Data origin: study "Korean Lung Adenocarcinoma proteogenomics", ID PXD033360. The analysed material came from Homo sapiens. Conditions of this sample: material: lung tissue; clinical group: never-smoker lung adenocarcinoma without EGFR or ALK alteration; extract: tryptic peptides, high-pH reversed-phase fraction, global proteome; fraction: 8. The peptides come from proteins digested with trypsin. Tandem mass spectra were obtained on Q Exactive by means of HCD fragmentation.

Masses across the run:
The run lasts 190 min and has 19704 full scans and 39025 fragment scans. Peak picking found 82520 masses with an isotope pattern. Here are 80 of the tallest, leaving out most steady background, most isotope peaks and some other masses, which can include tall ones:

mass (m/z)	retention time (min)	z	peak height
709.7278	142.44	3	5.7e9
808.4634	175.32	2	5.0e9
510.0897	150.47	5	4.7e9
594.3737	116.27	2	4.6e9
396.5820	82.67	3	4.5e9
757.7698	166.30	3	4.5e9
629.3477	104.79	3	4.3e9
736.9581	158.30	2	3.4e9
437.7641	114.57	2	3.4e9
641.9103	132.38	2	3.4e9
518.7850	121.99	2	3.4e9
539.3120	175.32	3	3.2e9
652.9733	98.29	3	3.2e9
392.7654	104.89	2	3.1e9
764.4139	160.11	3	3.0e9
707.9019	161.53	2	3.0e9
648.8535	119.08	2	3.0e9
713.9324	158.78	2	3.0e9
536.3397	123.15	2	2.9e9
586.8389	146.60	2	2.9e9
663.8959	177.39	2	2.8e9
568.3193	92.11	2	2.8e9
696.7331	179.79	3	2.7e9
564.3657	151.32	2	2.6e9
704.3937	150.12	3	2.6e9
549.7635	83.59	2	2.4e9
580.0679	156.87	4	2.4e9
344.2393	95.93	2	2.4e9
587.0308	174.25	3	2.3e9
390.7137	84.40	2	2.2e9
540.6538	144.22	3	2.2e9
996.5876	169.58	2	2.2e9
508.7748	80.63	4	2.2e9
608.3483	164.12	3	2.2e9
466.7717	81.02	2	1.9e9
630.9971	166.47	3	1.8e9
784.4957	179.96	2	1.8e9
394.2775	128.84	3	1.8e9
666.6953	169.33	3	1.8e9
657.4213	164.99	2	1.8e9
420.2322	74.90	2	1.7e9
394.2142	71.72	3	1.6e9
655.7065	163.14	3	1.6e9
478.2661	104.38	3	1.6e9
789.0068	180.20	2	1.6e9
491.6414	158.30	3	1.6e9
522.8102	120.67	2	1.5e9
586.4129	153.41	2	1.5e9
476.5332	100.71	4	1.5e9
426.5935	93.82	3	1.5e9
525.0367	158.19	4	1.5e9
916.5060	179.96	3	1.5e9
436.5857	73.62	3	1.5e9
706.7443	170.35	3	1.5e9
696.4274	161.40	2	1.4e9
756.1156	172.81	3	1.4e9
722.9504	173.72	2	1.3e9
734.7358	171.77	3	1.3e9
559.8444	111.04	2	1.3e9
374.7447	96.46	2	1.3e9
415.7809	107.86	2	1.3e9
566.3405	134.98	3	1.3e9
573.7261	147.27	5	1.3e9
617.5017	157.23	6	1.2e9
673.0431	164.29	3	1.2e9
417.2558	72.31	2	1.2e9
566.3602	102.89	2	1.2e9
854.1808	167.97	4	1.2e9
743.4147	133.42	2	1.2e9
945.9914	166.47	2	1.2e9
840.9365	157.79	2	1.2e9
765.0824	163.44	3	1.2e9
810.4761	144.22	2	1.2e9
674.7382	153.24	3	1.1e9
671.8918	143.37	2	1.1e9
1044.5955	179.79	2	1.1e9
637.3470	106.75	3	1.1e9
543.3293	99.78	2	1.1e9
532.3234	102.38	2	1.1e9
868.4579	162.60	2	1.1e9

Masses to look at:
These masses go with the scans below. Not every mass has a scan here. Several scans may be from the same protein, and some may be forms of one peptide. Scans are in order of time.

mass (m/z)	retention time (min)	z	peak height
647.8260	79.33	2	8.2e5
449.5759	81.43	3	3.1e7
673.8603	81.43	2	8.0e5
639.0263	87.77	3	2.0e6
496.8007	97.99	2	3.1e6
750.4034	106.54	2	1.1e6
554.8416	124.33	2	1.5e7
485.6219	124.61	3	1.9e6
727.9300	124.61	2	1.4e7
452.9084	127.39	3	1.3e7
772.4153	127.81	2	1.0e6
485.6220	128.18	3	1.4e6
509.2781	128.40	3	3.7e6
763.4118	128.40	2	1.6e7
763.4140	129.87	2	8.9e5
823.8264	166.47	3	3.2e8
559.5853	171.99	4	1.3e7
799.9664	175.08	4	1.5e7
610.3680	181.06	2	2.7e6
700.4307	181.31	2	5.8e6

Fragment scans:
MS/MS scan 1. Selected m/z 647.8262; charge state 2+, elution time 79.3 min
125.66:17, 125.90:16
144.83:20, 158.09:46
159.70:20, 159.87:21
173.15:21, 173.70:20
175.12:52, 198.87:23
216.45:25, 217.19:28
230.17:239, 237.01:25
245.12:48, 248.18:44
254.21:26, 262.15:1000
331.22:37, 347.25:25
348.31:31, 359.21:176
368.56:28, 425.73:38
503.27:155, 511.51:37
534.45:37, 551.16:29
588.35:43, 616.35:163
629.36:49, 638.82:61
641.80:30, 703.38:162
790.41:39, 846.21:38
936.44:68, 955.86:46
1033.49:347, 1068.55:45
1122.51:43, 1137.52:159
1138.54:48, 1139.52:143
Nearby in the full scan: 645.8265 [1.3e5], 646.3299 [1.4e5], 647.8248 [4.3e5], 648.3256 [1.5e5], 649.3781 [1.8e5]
Putative IDs:
* (+229.16)-EGSLSSQDSR (firm)
Source protein: Tyrosine-protein phosphatase non-receptor type 13 (PTPN13, Q12923)
Interpreted peaks: 158.09 [y1-NH3+], 175.12 [y1+], 230.17 [whole tag], 245.12 [y2-NH3+], 262.15 [y2+], 331.22 [a1+], 359.21 [b1+], 503.27 [b3+], 616.35 [b4+], 638.82 [precursor-H2O++], 703.38 [b5+], 790.41 [b6+], 936.44 [y9+], 1033.49 [b8+]

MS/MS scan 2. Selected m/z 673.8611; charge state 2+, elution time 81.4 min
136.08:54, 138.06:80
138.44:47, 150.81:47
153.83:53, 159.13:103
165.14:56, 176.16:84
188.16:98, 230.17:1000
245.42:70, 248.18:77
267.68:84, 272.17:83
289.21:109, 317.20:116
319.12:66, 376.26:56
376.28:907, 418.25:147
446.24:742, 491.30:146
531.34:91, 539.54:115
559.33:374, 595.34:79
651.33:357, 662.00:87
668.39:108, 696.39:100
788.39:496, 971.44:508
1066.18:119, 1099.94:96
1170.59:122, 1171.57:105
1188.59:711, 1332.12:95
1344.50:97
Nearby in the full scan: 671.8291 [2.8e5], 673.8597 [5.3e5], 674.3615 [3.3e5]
Putative IDs:
* (+229.16)-SELHC(+57.02)DK(+229.16) (firm)
Source protein: Hemoglobin subunit beta (HBB, P68871) (or a close relative)
Interpreted peaks: 230.17 [whole tag], 289.21 [a1+], 317.20 [b1+], 376.28 [y1+], 418.25 [a2+], 446.24 [b2+], 491.30 [y2+], 531.34 [a3+], 559.33 [b3+], 651.33 [y3+], 668.39 [a4+], 696.39 [b4+], 788.39 [y4+], 971.44 [b6+]

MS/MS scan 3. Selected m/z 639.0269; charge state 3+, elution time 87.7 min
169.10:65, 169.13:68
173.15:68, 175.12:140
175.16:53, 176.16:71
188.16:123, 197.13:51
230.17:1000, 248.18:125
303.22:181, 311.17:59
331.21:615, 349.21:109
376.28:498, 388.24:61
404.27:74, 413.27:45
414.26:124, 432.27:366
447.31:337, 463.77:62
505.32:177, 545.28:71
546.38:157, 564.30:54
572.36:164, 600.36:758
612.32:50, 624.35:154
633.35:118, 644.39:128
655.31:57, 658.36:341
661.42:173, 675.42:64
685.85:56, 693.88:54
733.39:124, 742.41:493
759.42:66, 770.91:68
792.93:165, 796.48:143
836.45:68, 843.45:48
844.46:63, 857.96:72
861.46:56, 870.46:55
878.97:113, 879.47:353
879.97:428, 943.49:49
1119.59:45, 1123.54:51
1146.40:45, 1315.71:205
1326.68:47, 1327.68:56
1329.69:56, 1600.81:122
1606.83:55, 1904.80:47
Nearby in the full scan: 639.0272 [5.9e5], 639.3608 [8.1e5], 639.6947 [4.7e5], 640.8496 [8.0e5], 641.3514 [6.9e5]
Putative IDs:
* (+229.16)-TTPAPVNQTDREK(+229.16) (firm)
Source protein: Neuron navigator 1 (NAV1, Q8NEY1)
Interpreted peaks: 169.10 [int PA], 169.13 [int PV-CO], 197.13 [int PV], 230.17 [whole tag], 303.22 [a1+], 311.17 [int PVN], 331.21 [b1+], 376.28 [y1+], 404.27 [a2+], 414.26 [b2-H2O+], 432.27 [b2+], 505.32 [y2+], 572.36 [a4+], 600.36 [b4+], 633.35 [precursor-NH3+++], 644.39 [y3-NH3+], 655.31 [int PVNQTD], 658.36 [y9++], 661.42 [y3+], 693.88 [y10++], 742.41 [y11++], 759.42 [y4-NH3+], 792.93 [y12++], 796.48 [b6+], 1119.59 [y7+], 1315.71 [y9+]

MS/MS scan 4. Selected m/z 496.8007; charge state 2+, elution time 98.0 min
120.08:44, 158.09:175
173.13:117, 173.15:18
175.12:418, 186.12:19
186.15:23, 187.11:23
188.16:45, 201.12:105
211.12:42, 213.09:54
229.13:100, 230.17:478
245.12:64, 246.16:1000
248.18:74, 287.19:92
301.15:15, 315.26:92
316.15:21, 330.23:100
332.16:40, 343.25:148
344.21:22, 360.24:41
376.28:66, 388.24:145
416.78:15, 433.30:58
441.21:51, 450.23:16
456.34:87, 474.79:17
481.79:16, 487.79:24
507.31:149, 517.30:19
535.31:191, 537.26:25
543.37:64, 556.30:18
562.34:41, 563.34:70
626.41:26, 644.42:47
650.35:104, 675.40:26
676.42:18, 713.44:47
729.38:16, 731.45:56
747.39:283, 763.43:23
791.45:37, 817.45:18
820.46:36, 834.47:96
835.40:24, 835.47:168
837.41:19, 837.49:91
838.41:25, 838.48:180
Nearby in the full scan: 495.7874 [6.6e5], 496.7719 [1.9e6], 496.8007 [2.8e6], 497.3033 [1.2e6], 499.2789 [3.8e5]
Putative IDs:
* (+229.16)-IISTSSR (firm)
Source protein: Seipin (BSCL2, Q96G97)
Interpreted peaks: 158.09 [y1-NH3+], 175.12 [y1+], 230.17 [whole tag], 245.12 [y2-NH3+], 315.26 [a1+], 332.16 [y3-NH3+], 343.25 [b1+], 450.23 [y4+], 456.34 [b2+], 487.79 [precursor-H2O++], 537.26 [y5+], 543.37 [b3+], 626.41 [b4-H2O+], 644.42 [b4+], 650.35 [y6+], 713.44 [b5-H2O+], 731.45 [b5+]

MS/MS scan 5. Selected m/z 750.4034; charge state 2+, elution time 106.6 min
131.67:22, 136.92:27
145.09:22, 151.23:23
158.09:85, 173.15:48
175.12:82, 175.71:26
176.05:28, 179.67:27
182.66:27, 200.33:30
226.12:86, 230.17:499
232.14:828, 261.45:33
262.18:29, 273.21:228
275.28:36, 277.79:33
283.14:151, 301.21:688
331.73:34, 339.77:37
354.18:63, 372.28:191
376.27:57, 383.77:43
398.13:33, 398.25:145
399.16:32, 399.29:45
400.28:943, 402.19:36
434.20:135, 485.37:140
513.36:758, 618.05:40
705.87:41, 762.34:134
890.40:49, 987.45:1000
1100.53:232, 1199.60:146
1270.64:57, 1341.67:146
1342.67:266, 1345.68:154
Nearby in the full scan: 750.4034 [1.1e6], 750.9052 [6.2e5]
Putative IDs:
* (+229.16)-AVIPQGAAESDGR (firm)
Source protein: Tyrosine-protein phosphatase non-receptor type 13 (PTPN13, Q12923)
Interpreted peaks: 158.09 [y1-NH3+], 175.12 [y1+], 226.12 [int PQ], 230.17 [whole tag], 232.14 [y2+], 273.21 [a1+], 283.14 [int PQG], 301.21 [b1+], 354.18 [int PQGA], 372.28 [a2+], 400.28 [b2+], 434.20 [y4+], 485.37 [a3+], 513.36 [b3+], 762.34 [y8+], 890.40 [y9+], 987.45 [y10+], 1100.53 [y11+], 1199.60 [y12+]

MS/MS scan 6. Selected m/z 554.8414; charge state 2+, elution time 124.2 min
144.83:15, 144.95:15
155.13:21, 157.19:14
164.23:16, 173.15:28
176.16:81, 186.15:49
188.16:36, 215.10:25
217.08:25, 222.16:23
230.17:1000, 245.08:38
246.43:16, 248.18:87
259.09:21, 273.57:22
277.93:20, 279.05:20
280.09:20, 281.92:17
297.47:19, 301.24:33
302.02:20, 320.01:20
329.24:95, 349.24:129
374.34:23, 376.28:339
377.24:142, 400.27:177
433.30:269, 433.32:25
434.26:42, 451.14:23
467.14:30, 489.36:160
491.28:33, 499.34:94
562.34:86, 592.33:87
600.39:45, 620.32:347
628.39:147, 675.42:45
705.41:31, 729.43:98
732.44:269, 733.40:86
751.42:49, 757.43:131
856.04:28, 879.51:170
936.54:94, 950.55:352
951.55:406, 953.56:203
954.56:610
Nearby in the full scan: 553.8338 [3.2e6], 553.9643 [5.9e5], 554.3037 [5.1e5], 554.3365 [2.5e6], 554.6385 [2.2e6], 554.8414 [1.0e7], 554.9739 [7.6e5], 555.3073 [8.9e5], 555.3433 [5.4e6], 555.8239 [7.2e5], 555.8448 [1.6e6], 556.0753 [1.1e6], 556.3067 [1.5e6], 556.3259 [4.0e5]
Putative IDs: unidentified

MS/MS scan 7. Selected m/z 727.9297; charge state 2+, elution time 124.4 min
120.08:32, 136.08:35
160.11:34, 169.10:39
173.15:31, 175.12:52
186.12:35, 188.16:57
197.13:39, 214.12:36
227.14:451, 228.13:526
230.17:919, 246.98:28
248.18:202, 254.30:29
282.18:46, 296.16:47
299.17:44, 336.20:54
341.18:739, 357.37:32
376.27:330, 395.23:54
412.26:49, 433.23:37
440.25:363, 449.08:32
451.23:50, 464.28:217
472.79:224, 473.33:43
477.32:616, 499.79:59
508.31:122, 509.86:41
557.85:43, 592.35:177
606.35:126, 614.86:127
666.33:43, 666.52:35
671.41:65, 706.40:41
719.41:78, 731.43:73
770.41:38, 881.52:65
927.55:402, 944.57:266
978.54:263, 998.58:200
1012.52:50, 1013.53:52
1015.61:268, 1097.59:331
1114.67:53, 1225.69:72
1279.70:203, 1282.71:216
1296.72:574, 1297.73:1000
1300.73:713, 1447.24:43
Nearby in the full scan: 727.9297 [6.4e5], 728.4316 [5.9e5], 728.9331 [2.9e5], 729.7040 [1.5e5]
Putative IDs:
* (+42.01)-ALNVAPVRDTK(+229.16) (firm)
Source protein: Muscleblind-like protein 2 (MBNL2, Q5VZF2)
Interpreted peaks: 169.10 [int AP], 186.12 [int NV-CO], 197.13 [int PV], 214.12 [int NV], 227.14 [b2+], 228.13 [int LN], 230.17 [whole tag], 341.18 [b3+], 376.27 [y1+], 412.26 [a4+], 440.25 [b4+], 464.28 [y6-NH3++], 472.79 [y6++], 477.32 [y2+], 499.79 [y7-NH3++], 508.31 [y7++], 557.85 [y8++], 592.35 [y3+], 606.35 [y9-NH3++], 614.86 [y9++], 671.41 [y10++], 719.41 [precursor-NH3++], 731.43 [y4-NH3+], 927.55 [y6-NH3+], 944.57 [y6+], 978.54 [b9+], 998.58 [y7-NH3+], 1015.61 [y7+], 1114.67 [y8+]

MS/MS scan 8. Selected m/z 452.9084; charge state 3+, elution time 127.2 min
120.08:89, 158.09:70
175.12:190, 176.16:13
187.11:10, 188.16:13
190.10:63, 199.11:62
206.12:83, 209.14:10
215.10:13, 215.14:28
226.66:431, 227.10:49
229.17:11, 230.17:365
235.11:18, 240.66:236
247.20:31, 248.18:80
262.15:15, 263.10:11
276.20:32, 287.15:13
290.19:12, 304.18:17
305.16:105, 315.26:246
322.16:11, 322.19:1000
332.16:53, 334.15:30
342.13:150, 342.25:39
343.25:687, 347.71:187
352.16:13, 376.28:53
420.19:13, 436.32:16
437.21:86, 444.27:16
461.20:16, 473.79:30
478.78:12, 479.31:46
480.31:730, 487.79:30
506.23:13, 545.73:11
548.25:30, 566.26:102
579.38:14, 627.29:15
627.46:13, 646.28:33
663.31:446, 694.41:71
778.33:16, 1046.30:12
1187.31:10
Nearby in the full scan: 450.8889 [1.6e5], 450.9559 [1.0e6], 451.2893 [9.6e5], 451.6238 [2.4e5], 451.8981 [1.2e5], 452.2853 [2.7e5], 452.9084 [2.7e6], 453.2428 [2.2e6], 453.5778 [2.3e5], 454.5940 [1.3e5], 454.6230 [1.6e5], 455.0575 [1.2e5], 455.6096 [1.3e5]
Putative IDs:
* (+229.16)-LHVDPEN(+0.98)FR (firm)
Source protein: Hemoglobin subunit beta (HBB, P68871) (or a close relative)
Interpreted peaks: 120.08 [F immonium], 158.09 [y1-NH3+], 175.12 [y1+], 187.11 [int VD-CO], 199.11 [int PE-CO], 215.10 [int VD], 227.10 [int PE], 230.17 [whole tag], 235.11 [int N(+0.98)F-CO], 240.66 [b2++], 263.10 [int N(+0.98)F], 290.19 [b3++], 304.18 [y2-H2O+], 305.16 [y2-NH3+], 315.26 [a1+], 322.19 [y2+], 332.16 [y5++], 342.13 [int DPE], 343.25 [b1+], 347.71 [b4++], 352.16 [int HVD], 420.19 [y3-NH3+], 437.21 [y3+], 480.31 [b2+], 548.25 [y4-H2O+], 566.26 [y4+], 579.38 [b3+], 646.28 [y5-NH3+], 663.31 [y5+], 694.41 [b4+], 778.33 [y6+]

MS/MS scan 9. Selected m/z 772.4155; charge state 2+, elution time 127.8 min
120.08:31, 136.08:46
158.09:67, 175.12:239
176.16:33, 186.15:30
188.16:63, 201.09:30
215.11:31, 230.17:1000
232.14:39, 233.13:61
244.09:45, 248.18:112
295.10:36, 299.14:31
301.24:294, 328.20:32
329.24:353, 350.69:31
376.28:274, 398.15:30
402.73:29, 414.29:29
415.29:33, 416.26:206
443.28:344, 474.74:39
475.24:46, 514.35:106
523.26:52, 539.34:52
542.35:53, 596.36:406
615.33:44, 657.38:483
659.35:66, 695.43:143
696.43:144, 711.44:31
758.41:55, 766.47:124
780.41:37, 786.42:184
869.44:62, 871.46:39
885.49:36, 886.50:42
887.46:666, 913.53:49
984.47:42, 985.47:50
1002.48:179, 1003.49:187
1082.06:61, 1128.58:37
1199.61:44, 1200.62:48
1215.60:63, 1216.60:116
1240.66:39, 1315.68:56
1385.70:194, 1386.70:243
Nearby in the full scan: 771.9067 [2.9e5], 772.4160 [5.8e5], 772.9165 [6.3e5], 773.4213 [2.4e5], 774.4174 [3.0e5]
Putative IDs:
* (+229.16)-VNVDEVGGEALGR (firm)
Source protein: Hemoglobin subunit beta (HBB, P68871) (or a close relative)
Interpreted peaks: 158.09 [y1-NH3+], 175.12 [y1+], 201.09 [int EA], 215.11 [y2-NH3+], 230.17 [whole tag], 232.14 [y2+], 244.09 [int GGE], 301.24 [a1+], 328.20 [y3-NH3+], 329.24 [b1+], 415.29 [a2+], 416.26 [y4+], 443.28 [b2+], 514.35 [a3+], 542.35 [b3+], 657.38 [b4+], 659.35 [y7+], 758.41 [y8+], 786.42 [b5+], 869.44 [y9-H2O+], 885.49 [b6+], 887.46 [y9+], 984.47 [y10-H2O+], 985.47 [y10-H2O+ isotope], 1002.48 [y10+], 1003.49 [y10+ isotope], 1128.58 [b9+], 1199.61 [b10+], 1215.60 [y12+]

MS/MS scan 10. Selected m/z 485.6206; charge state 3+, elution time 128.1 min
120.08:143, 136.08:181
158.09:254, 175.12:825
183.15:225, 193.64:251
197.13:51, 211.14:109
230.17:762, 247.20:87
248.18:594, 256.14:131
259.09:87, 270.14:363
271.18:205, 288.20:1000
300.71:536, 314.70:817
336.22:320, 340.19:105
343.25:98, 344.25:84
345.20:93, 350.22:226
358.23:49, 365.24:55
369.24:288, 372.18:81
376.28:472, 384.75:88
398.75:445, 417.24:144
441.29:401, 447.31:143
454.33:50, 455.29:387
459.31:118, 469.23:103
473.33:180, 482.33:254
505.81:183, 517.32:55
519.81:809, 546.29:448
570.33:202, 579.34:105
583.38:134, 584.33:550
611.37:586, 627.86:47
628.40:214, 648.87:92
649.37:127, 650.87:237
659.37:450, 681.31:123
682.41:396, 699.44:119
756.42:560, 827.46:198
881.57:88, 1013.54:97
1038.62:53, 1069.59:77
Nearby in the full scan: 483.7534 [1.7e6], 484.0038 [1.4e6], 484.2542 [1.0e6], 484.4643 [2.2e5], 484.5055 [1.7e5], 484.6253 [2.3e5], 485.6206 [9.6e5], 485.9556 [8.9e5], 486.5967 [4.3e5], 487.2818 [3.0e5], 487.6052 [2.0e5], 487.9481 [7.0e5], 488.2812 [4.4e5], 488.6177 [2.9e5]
Putative IDs:
* (+229.16)-RLEAPLEELR (firm)
Source protein: 26S proteasome non-ATPase regulatory subunit 5 (PSMD5, Q16401)
Interpreted peaks: 158.09 [y1-NH3+], 175.12 [y1+], 183.15 [int PL-CO], 193.64 [b1++], 211.14 [int PL], 230.17 [whole tag], 259.09 [int EE], 271.18 [y2-NH3+], 288.20 [y2+], 314.70 [b3++], 340.19 [int PLE], 350.22 [b4++], 372.18 [int LEE], 398.75 [b5++], 417.24 [y3+], 455.29 [b6++], 469.23 [int PLEE], 482.33 [b2-NH3+], 519.81 [b7++], 546.29 [y4+], 584.33 [b8++], 611.37 [b3-NH3+], 628.40 [b3+], 659.37 [y5+], 682.41 [b4-NH3+], 699.44 [b4+], 756.42 [y6+], 827.46 [y7+], 1038.62 [b7+], 1069.59 [y9+]

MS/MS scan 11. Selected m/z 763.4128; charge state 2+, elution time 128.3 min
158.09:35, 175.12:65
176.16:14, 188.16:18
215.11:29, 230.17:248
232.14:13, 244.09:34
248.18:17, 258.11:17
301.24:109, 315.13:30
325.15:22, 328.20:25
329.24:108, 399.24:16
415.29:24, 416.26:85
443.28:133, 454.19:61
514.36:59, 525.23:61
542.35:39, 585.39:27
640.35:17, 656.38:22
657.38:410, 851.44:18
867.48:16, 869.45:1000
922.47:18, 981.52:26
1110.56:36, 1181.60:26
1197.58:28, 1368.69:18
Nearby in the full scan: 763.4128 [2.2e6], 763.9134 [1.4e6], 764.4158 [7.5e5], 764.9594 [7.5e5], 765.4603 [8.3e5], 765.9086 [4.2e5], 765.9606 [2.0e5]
Compared with scan 9, this peptide measures about 18.01 Da lighter. The peaks in common include scan 9's b1+, b2+, b3+, b4+, y1+, y2+ and y4+. Moved by the same mass: that scan's b6+ to 867.48, b9+ to 1110.56, b10+ to 1181.60, y9+ to 869.45, y12+ to 1197.58.
Putative IDs:
* (+229.16)-VNVDE(-18.01)VGGEALGR (good)
Source protein: Hemoglobin subunit beta (HBB, P68871) (or a close relative)
Interpreted peaks: 158.09 [y1-NH3+], 175.12 [y1+], 215.11 [y2-NH3+], 230.17 [whole tag], 232.14 [y2+], 244.09 [int GGE], 258.11 [int GEA], 301.24 [a1+], 315.13 [int GGEA], 325.15 [int E(-18.01)VGG], 328.20 [y3-NH3+], 329.24 [b1+], 399.24 [y4-NH3+], 415.29 [a2+], 416.26 [y4+], 443.28 [b2+], 514.36 [a3+], 542.35 [b3+], 640.35 [b4-NH3+], 657.38 [b4+], 851.44 [y9-H2O+], 867.48 [b6+], 869.45 [y9+], 981.52 [b8+], 1110.56 [b9+], 1181.60 [b10+], 1197.58 [y12+]

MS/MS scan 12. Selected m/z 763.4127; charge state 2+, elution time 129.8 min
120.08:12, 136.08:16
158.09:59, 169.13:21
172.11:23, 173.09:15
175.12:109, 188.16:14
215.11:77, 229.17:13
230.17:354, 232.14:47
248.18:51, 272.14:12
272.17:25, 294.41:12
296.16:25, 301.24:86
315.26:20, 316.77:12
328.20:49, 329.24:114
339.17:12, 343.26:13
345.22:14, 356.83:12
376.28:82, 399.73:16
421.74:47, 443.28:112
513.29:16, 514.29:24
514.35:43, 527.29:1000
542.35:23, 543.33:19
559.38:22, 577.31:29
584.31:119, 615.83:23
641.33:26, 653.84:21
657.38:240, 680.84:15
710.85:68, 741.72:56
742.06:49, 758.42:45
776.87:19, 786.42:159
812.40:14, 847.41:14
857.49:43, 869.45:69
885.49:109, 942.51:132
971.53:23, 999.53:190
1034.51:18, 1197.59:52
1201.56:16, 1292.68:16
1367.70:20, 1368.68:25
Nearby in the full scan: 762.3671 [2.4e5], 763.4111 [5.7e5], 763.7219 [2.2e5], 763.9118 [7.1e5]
The same precursor as scan 11, but 2 min later. A modification may sit on another residue here, which would move the fragments between the two sites. Shared peaks include that scan's b1+, b2+, b3+, b4+, y1+, y2+, y9+ and y12+.
Putative IDs:
* (+229.16)-VNVDEVGGE(-18.01)ALGR (good)
Source protein: Hemoglobin subunit beta (HBB, P68871) (or a close relative)
Interpreted peaks: 158.09 [y1-NH3+], 175.12 [y1+], 215.11 [y2-NH3+], 230.17 [whole tag], 232.14 [y2+], 296.16 [int E(-18.01)AL], 301.24 [a1+], 328.20 [y3-NH3+], 329.24 [b1+], 345.22 [y3+], 443.28 [b2+], 514.35 [a3+], 527.29 [y5+], 542.35 [b3+], 584.31 [y6+], 641.33 [y7+], 657.38 [b4+], 758.42 [a5+], 786.42 [b5+], 857.49 [a6+], 869.45 [y9+], 885.49 [b6+], 942.51 [b7+], 971.53 [a8+], 999.53 [b8+], 1197.59 [y12+]

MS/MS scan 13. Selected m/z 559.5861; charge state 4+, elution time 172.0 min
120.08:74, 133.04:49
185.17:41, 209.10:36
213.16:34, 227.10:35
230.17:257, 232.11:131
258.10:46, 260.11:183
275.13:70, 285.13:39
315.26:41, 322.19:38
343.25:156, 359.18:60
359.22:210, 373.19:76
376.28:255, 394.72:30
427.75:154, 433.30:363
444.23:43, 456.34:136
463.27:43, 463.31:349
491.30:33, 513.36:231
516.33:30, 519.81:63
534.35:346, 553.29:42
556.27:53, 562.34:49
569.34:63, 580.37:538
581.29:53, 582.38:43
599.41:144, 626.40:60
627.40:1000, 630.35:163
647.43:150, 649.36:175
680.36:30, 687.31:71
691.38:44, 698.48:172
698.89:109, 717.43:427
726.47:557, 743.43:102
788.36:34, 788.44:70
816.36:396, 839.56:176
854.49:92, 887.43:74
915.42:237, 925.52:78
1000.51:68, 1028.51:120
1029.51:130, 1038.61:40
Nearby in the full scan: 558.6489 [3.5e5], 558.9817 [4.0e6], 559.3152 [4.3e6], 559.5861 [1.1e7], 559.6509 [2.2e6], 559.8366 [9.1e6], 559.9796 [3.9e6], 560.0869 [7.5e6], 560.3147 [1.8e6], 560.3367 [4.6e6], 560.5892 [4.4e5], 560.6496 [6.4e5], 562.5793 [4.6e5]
Putative IDs:
* (+229.16)-LLGNVLVC(+57.02)VLAHHFGK(+229.16) (firm)
Source protein: Hemoglobin subunit beta (HBB, P68871) (or a close relative)
Interpreted peaks: 120.08 [F immonium], 133.04 [C(cam) immonium], 185.17 [int VL-CO], 209.10 [int AH], 213.16 [int VL], 230.17 [whole tag], 232.11 [int VC(+57.02)-CO], 260.11 [int VC(+57.02)], 275.13 [int HH], 285.13 [int HF], 315.26 [a1+], 322.19 [int LAH], 343.25 [b1+], 359.18 [int VC(+57.02)V], 359.22 [y4++], 373.19 [int LVC(+57.02)], 376.28 [y1+], 427.75 [y5++], 433.30 [y2+], 444.23 [int C(+57.02)VLA], 456.34 [b2+], 463.27 [y6++], 513.36 [b3+], 519.81 [y7++], 569.34 [y8++], 580.37 [y3+], 599.41 [a4+], 627.40 [b4+], 649.36 [y9++], 698.48 [a5+], 698.89 [y10++], 717.43 [y4+], 726.47 [b5+], 839.56 [b6+], 854.49 [y5+], 925.52 [y6+], 1038.61 [y7+]

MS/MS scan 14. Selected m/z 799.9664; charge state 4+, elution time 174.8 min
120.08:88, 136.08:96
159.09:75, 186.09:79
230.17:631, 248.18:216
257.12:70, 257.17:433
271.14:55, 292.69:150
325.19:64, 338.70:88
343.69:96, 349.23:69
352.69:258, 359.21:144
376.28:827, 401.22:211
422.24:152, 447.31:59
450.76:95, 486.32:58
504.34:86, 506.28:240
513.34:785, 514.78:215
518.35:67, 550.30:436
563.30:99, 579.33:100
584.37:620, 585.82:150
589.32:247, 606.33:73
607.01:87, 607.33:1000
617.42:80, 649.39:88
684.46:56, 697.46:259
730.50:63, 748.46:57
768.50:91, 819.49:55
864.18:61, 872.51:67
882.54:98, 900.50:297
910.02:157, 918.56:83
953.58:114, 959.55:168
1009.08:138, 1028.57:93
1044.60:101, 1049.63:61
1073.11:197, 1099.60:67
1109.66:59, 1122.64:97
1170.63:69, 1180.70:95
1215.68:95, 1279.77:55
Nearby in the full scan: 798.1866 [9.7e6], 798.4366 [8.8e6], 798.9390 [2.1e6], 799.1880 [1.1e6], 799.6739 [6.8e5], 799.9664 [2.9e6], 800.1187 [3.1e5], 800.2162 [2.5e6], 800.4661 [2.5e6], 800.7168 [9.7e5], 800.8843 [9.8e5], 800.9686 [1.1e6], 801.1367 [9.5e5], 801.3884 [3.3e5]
Putative IDs:
* (+229.16)-EFTPPVQAAYQK(+229.16)VVAGVANALAHK(+229.16) (firm)
Source protein: Hemoglobin subunit beta (HBB, P68871) (or a close relative)
Interpreted peaks: 120.08 [F immonium], 136.08 [Y immonium], 186.09 [int AN], 230.17 [whole tag], 257.12 [int ANA], 257.17 [y2++], 271.14 [int QAA], 292.69 [y3++], 325.19 [int PVQ], 349.23 [y4++], 359.21 [b1+], 376.28 [y1+], 422.24 [int PPVQ], 486.32 [int QK(+229.16)], 506.28 [b2+], 513.34 [y2+], 579.33 [a3+], 584.37 [y3+], 589.32 [b3-H2O+], 607.33 [b3+], 649.39 [int YQK(+229.16)], 684.46 [int QK(+229.16)VV], 697.46 [y4+], 748.46 [int YQK(+229.16)V], 768.50 [y5+], 864.18 [y21+++], 872.51 [a6+], 882.54 [y6+], 900.50 [b6+], 910.02 [b12++], 953.58 [y7+], 959.55 [b13++], 1009.08 [b14++], 1028.57 [b7+], 1044.60 [b15++], 1049.63 [y16++], 1073.11 [b16++], 1099.60 [b8+], 1109.66 [y9+], 1122.64 [b17++], 1170.63 [b9+], 1180.70 [y10+], 1279.77 [y11+]

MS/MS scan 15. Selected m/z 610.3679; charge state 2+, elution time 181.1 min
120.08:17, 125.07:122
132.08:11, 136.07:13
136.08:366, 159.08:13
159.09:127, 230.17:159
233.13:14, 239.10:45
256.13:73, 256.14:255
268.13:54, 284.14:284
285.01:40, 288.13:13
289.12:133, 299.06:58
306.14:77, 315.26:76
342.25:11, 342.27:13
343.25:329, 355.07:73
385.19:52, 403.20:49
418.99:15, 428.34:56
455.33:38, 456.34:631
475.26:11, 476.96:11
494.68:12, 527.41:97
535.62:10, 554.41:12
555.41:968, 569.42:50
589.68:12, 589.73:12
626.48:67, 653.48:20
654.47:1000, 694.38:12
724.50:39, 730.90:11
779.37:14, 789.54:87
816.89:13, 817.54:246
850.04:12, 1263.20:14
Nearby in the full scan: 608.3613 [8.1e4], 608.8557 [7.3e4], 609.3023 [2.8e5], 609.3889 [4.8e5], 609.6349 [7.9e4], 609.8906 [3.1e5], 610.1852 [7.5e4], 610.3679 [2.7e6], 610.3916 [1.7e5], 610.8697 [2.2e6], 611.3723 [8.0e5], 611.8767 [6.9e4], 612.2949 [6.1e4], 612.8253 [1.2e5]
Putative IDs:
* (+229.16)-LLVVYPWT (firm)
Source protein: Hemoglobin subunit beta (HBB, P68871) (or a close relative)
Interpreted peaks: 136.08 [Y immonium], 159.09 [W immonium], 230.17 [whole tag], 256.14 [int PW-CO], 284.14 [int PW], 288.13 [y2-H2O+], 306.14 [y2+], 315.26 [a1+], 343.25 [b1+], 385.19 [y3-H2O+], 403.20 [y3+], 428.34 [a2+], 456.34 [b2+], 527.41 [a3+], 555.41 [b3+], 626.48 [a4+], 654.47 [b4+], 789.54 [a5+], 817.54 [b5+]

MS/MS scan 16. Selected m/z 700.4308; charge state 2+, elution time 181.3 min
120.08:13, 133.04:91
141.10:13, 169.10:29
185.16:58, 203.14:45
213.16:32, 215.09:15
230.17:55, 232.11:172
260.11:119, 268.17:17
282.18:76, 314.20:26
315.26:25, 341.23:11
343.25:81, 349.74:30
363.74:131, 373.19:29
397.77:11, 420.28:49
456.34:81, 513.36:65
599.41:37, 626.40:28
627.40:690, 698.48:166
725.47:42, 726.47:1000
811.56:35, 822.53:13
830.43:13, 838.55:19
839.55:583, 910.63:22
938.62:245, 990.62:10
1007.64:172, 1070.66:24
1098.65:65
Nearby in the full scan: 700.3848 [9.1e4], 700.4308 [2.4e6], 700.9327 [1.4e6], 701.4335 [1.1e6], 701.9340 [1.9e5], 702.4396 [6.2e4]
Against scan 13, this peptide measures about 835.47 Da lighter. Recurring here: that scan's b1+, b2+, b3+, b4+, b5+ and b6+. Shifted by that mass: scan 13's y7+ to 203.14 (y2+ here).
Putative IDs:
* (+229.16)-LLGNVLVC(+57.02)VLA (firm)
Source protein: Hemoglobin subunit beta (HBB, P68871) (or a close relative)
Interpreted peaks: 133.04 [C(cam) immonium], 185.16 [int VL-CO], 203.14 [y2+], 213.16 [int VL], 230.17 [whole tag], 232.11 [int VC(+57.02)-CO], 260.11 [int VC(+57.02)], 315.26 [a1+], 343.25 [b1+], 373.19 [int LVC(+57.02)], 456.34 [b2+], 513.36 [b3+], 599.41 [a4+], 627.40 [b4+], 698.48 [a5+], 726.47 [b5+], 811.56 [a6+], 822.53 [b6-NH3+], 839.55 [b6+], 910.63 [a7+], 938.62 [b7+], 1070.66 [a8+], 1098.65 [b8+]

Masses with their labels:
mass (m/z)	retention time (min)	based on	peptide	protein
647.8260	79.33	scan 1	(+229.16)-EGSLSSQDSR	PTPN13
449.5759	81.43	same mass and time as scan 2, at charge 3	(+229.16)-SELHC(+57.02)DK(+229.16)	HBB (or a close relative)
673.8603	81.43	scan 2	(+229.16)-SELHC(+57.02)DK(+229.16)	HBB (or a close relative)
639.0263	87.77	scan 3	(+229.16)-TTPAPVNQTDREK(+229.16)	NAV1
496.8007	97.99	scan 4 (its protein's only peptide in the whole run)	(+229.16)-IISTSSR	BSCL2 (rests on one peptide)
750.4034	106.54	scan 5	(+229.16)-AVIPQGAAESDGR	PTPN13
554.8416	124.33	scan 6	unknown	-
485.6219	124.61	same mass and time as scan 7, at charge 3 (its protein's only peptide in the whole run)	(+42.01)-ALNVAPVRDTK(+229.16)	MBNL2 (rests on one peptide)
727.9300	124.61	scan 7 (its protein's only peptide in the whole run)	(+42.01)-ALNVAPVRDTK(+229.16)	MBNL2 (rests on one peptide)
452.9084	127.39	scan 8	(+229.16)-LHVDPEN(+0.98)FR	HBB (or a close relative)
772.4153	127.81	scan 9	(+229.16)-VNVDEVGGEALGR	HBB (or a close relative)
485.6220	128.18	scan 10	(+229.16)-RLEAPLEELR	PSMD5
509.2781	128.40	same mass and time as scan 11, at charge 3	(+229.16)-VNVDE(-18.01)VGGEALGR	HBB (or a close relative)
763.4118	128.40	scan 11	(+229.16)-VNVDE(-18.01)VGGEALGR	HBB (or a close relative)
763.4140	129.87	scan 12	(+229.16)-VNVDEVGGE(-18.01)ALGR	HBB (or a close relative)
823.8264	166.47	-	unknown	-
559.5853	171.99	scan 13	(+229.16)-LLGNVLVC(+57.02)VLAHHFGK(+229.16)	HBB (or a close relative)
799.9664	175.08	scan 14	(+229.16)-EFTPPVQAAYQK(+229.16)VVAGVANALAHK(+229.16)	HBB (or a close relative)
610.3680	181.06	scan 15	(+229.16)-LLVVYPWT	HBB (or a close relative)
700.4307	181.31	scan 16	(+229.16)-LLGNVLVC(+57.02)VLA	HBB (or a close relative)

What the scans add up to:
- Scans 1 and 5: 2 peptides of Tyrosine-protein phosphatase non-receptor type 13 (PTPN13, Q12923). These scans cover residues 1241-1250 and 1399-1411 of its 2485 residues.
- Scans 2, 8, 9, 11, 12, 13, 14, 15 and 16: 7 peptides of Hemoglobin subunit beta (HBB, P68871). These scans cover residues 19-39 and 90-145 of its 147 residues. 4 of the peptides could also come from a close relative.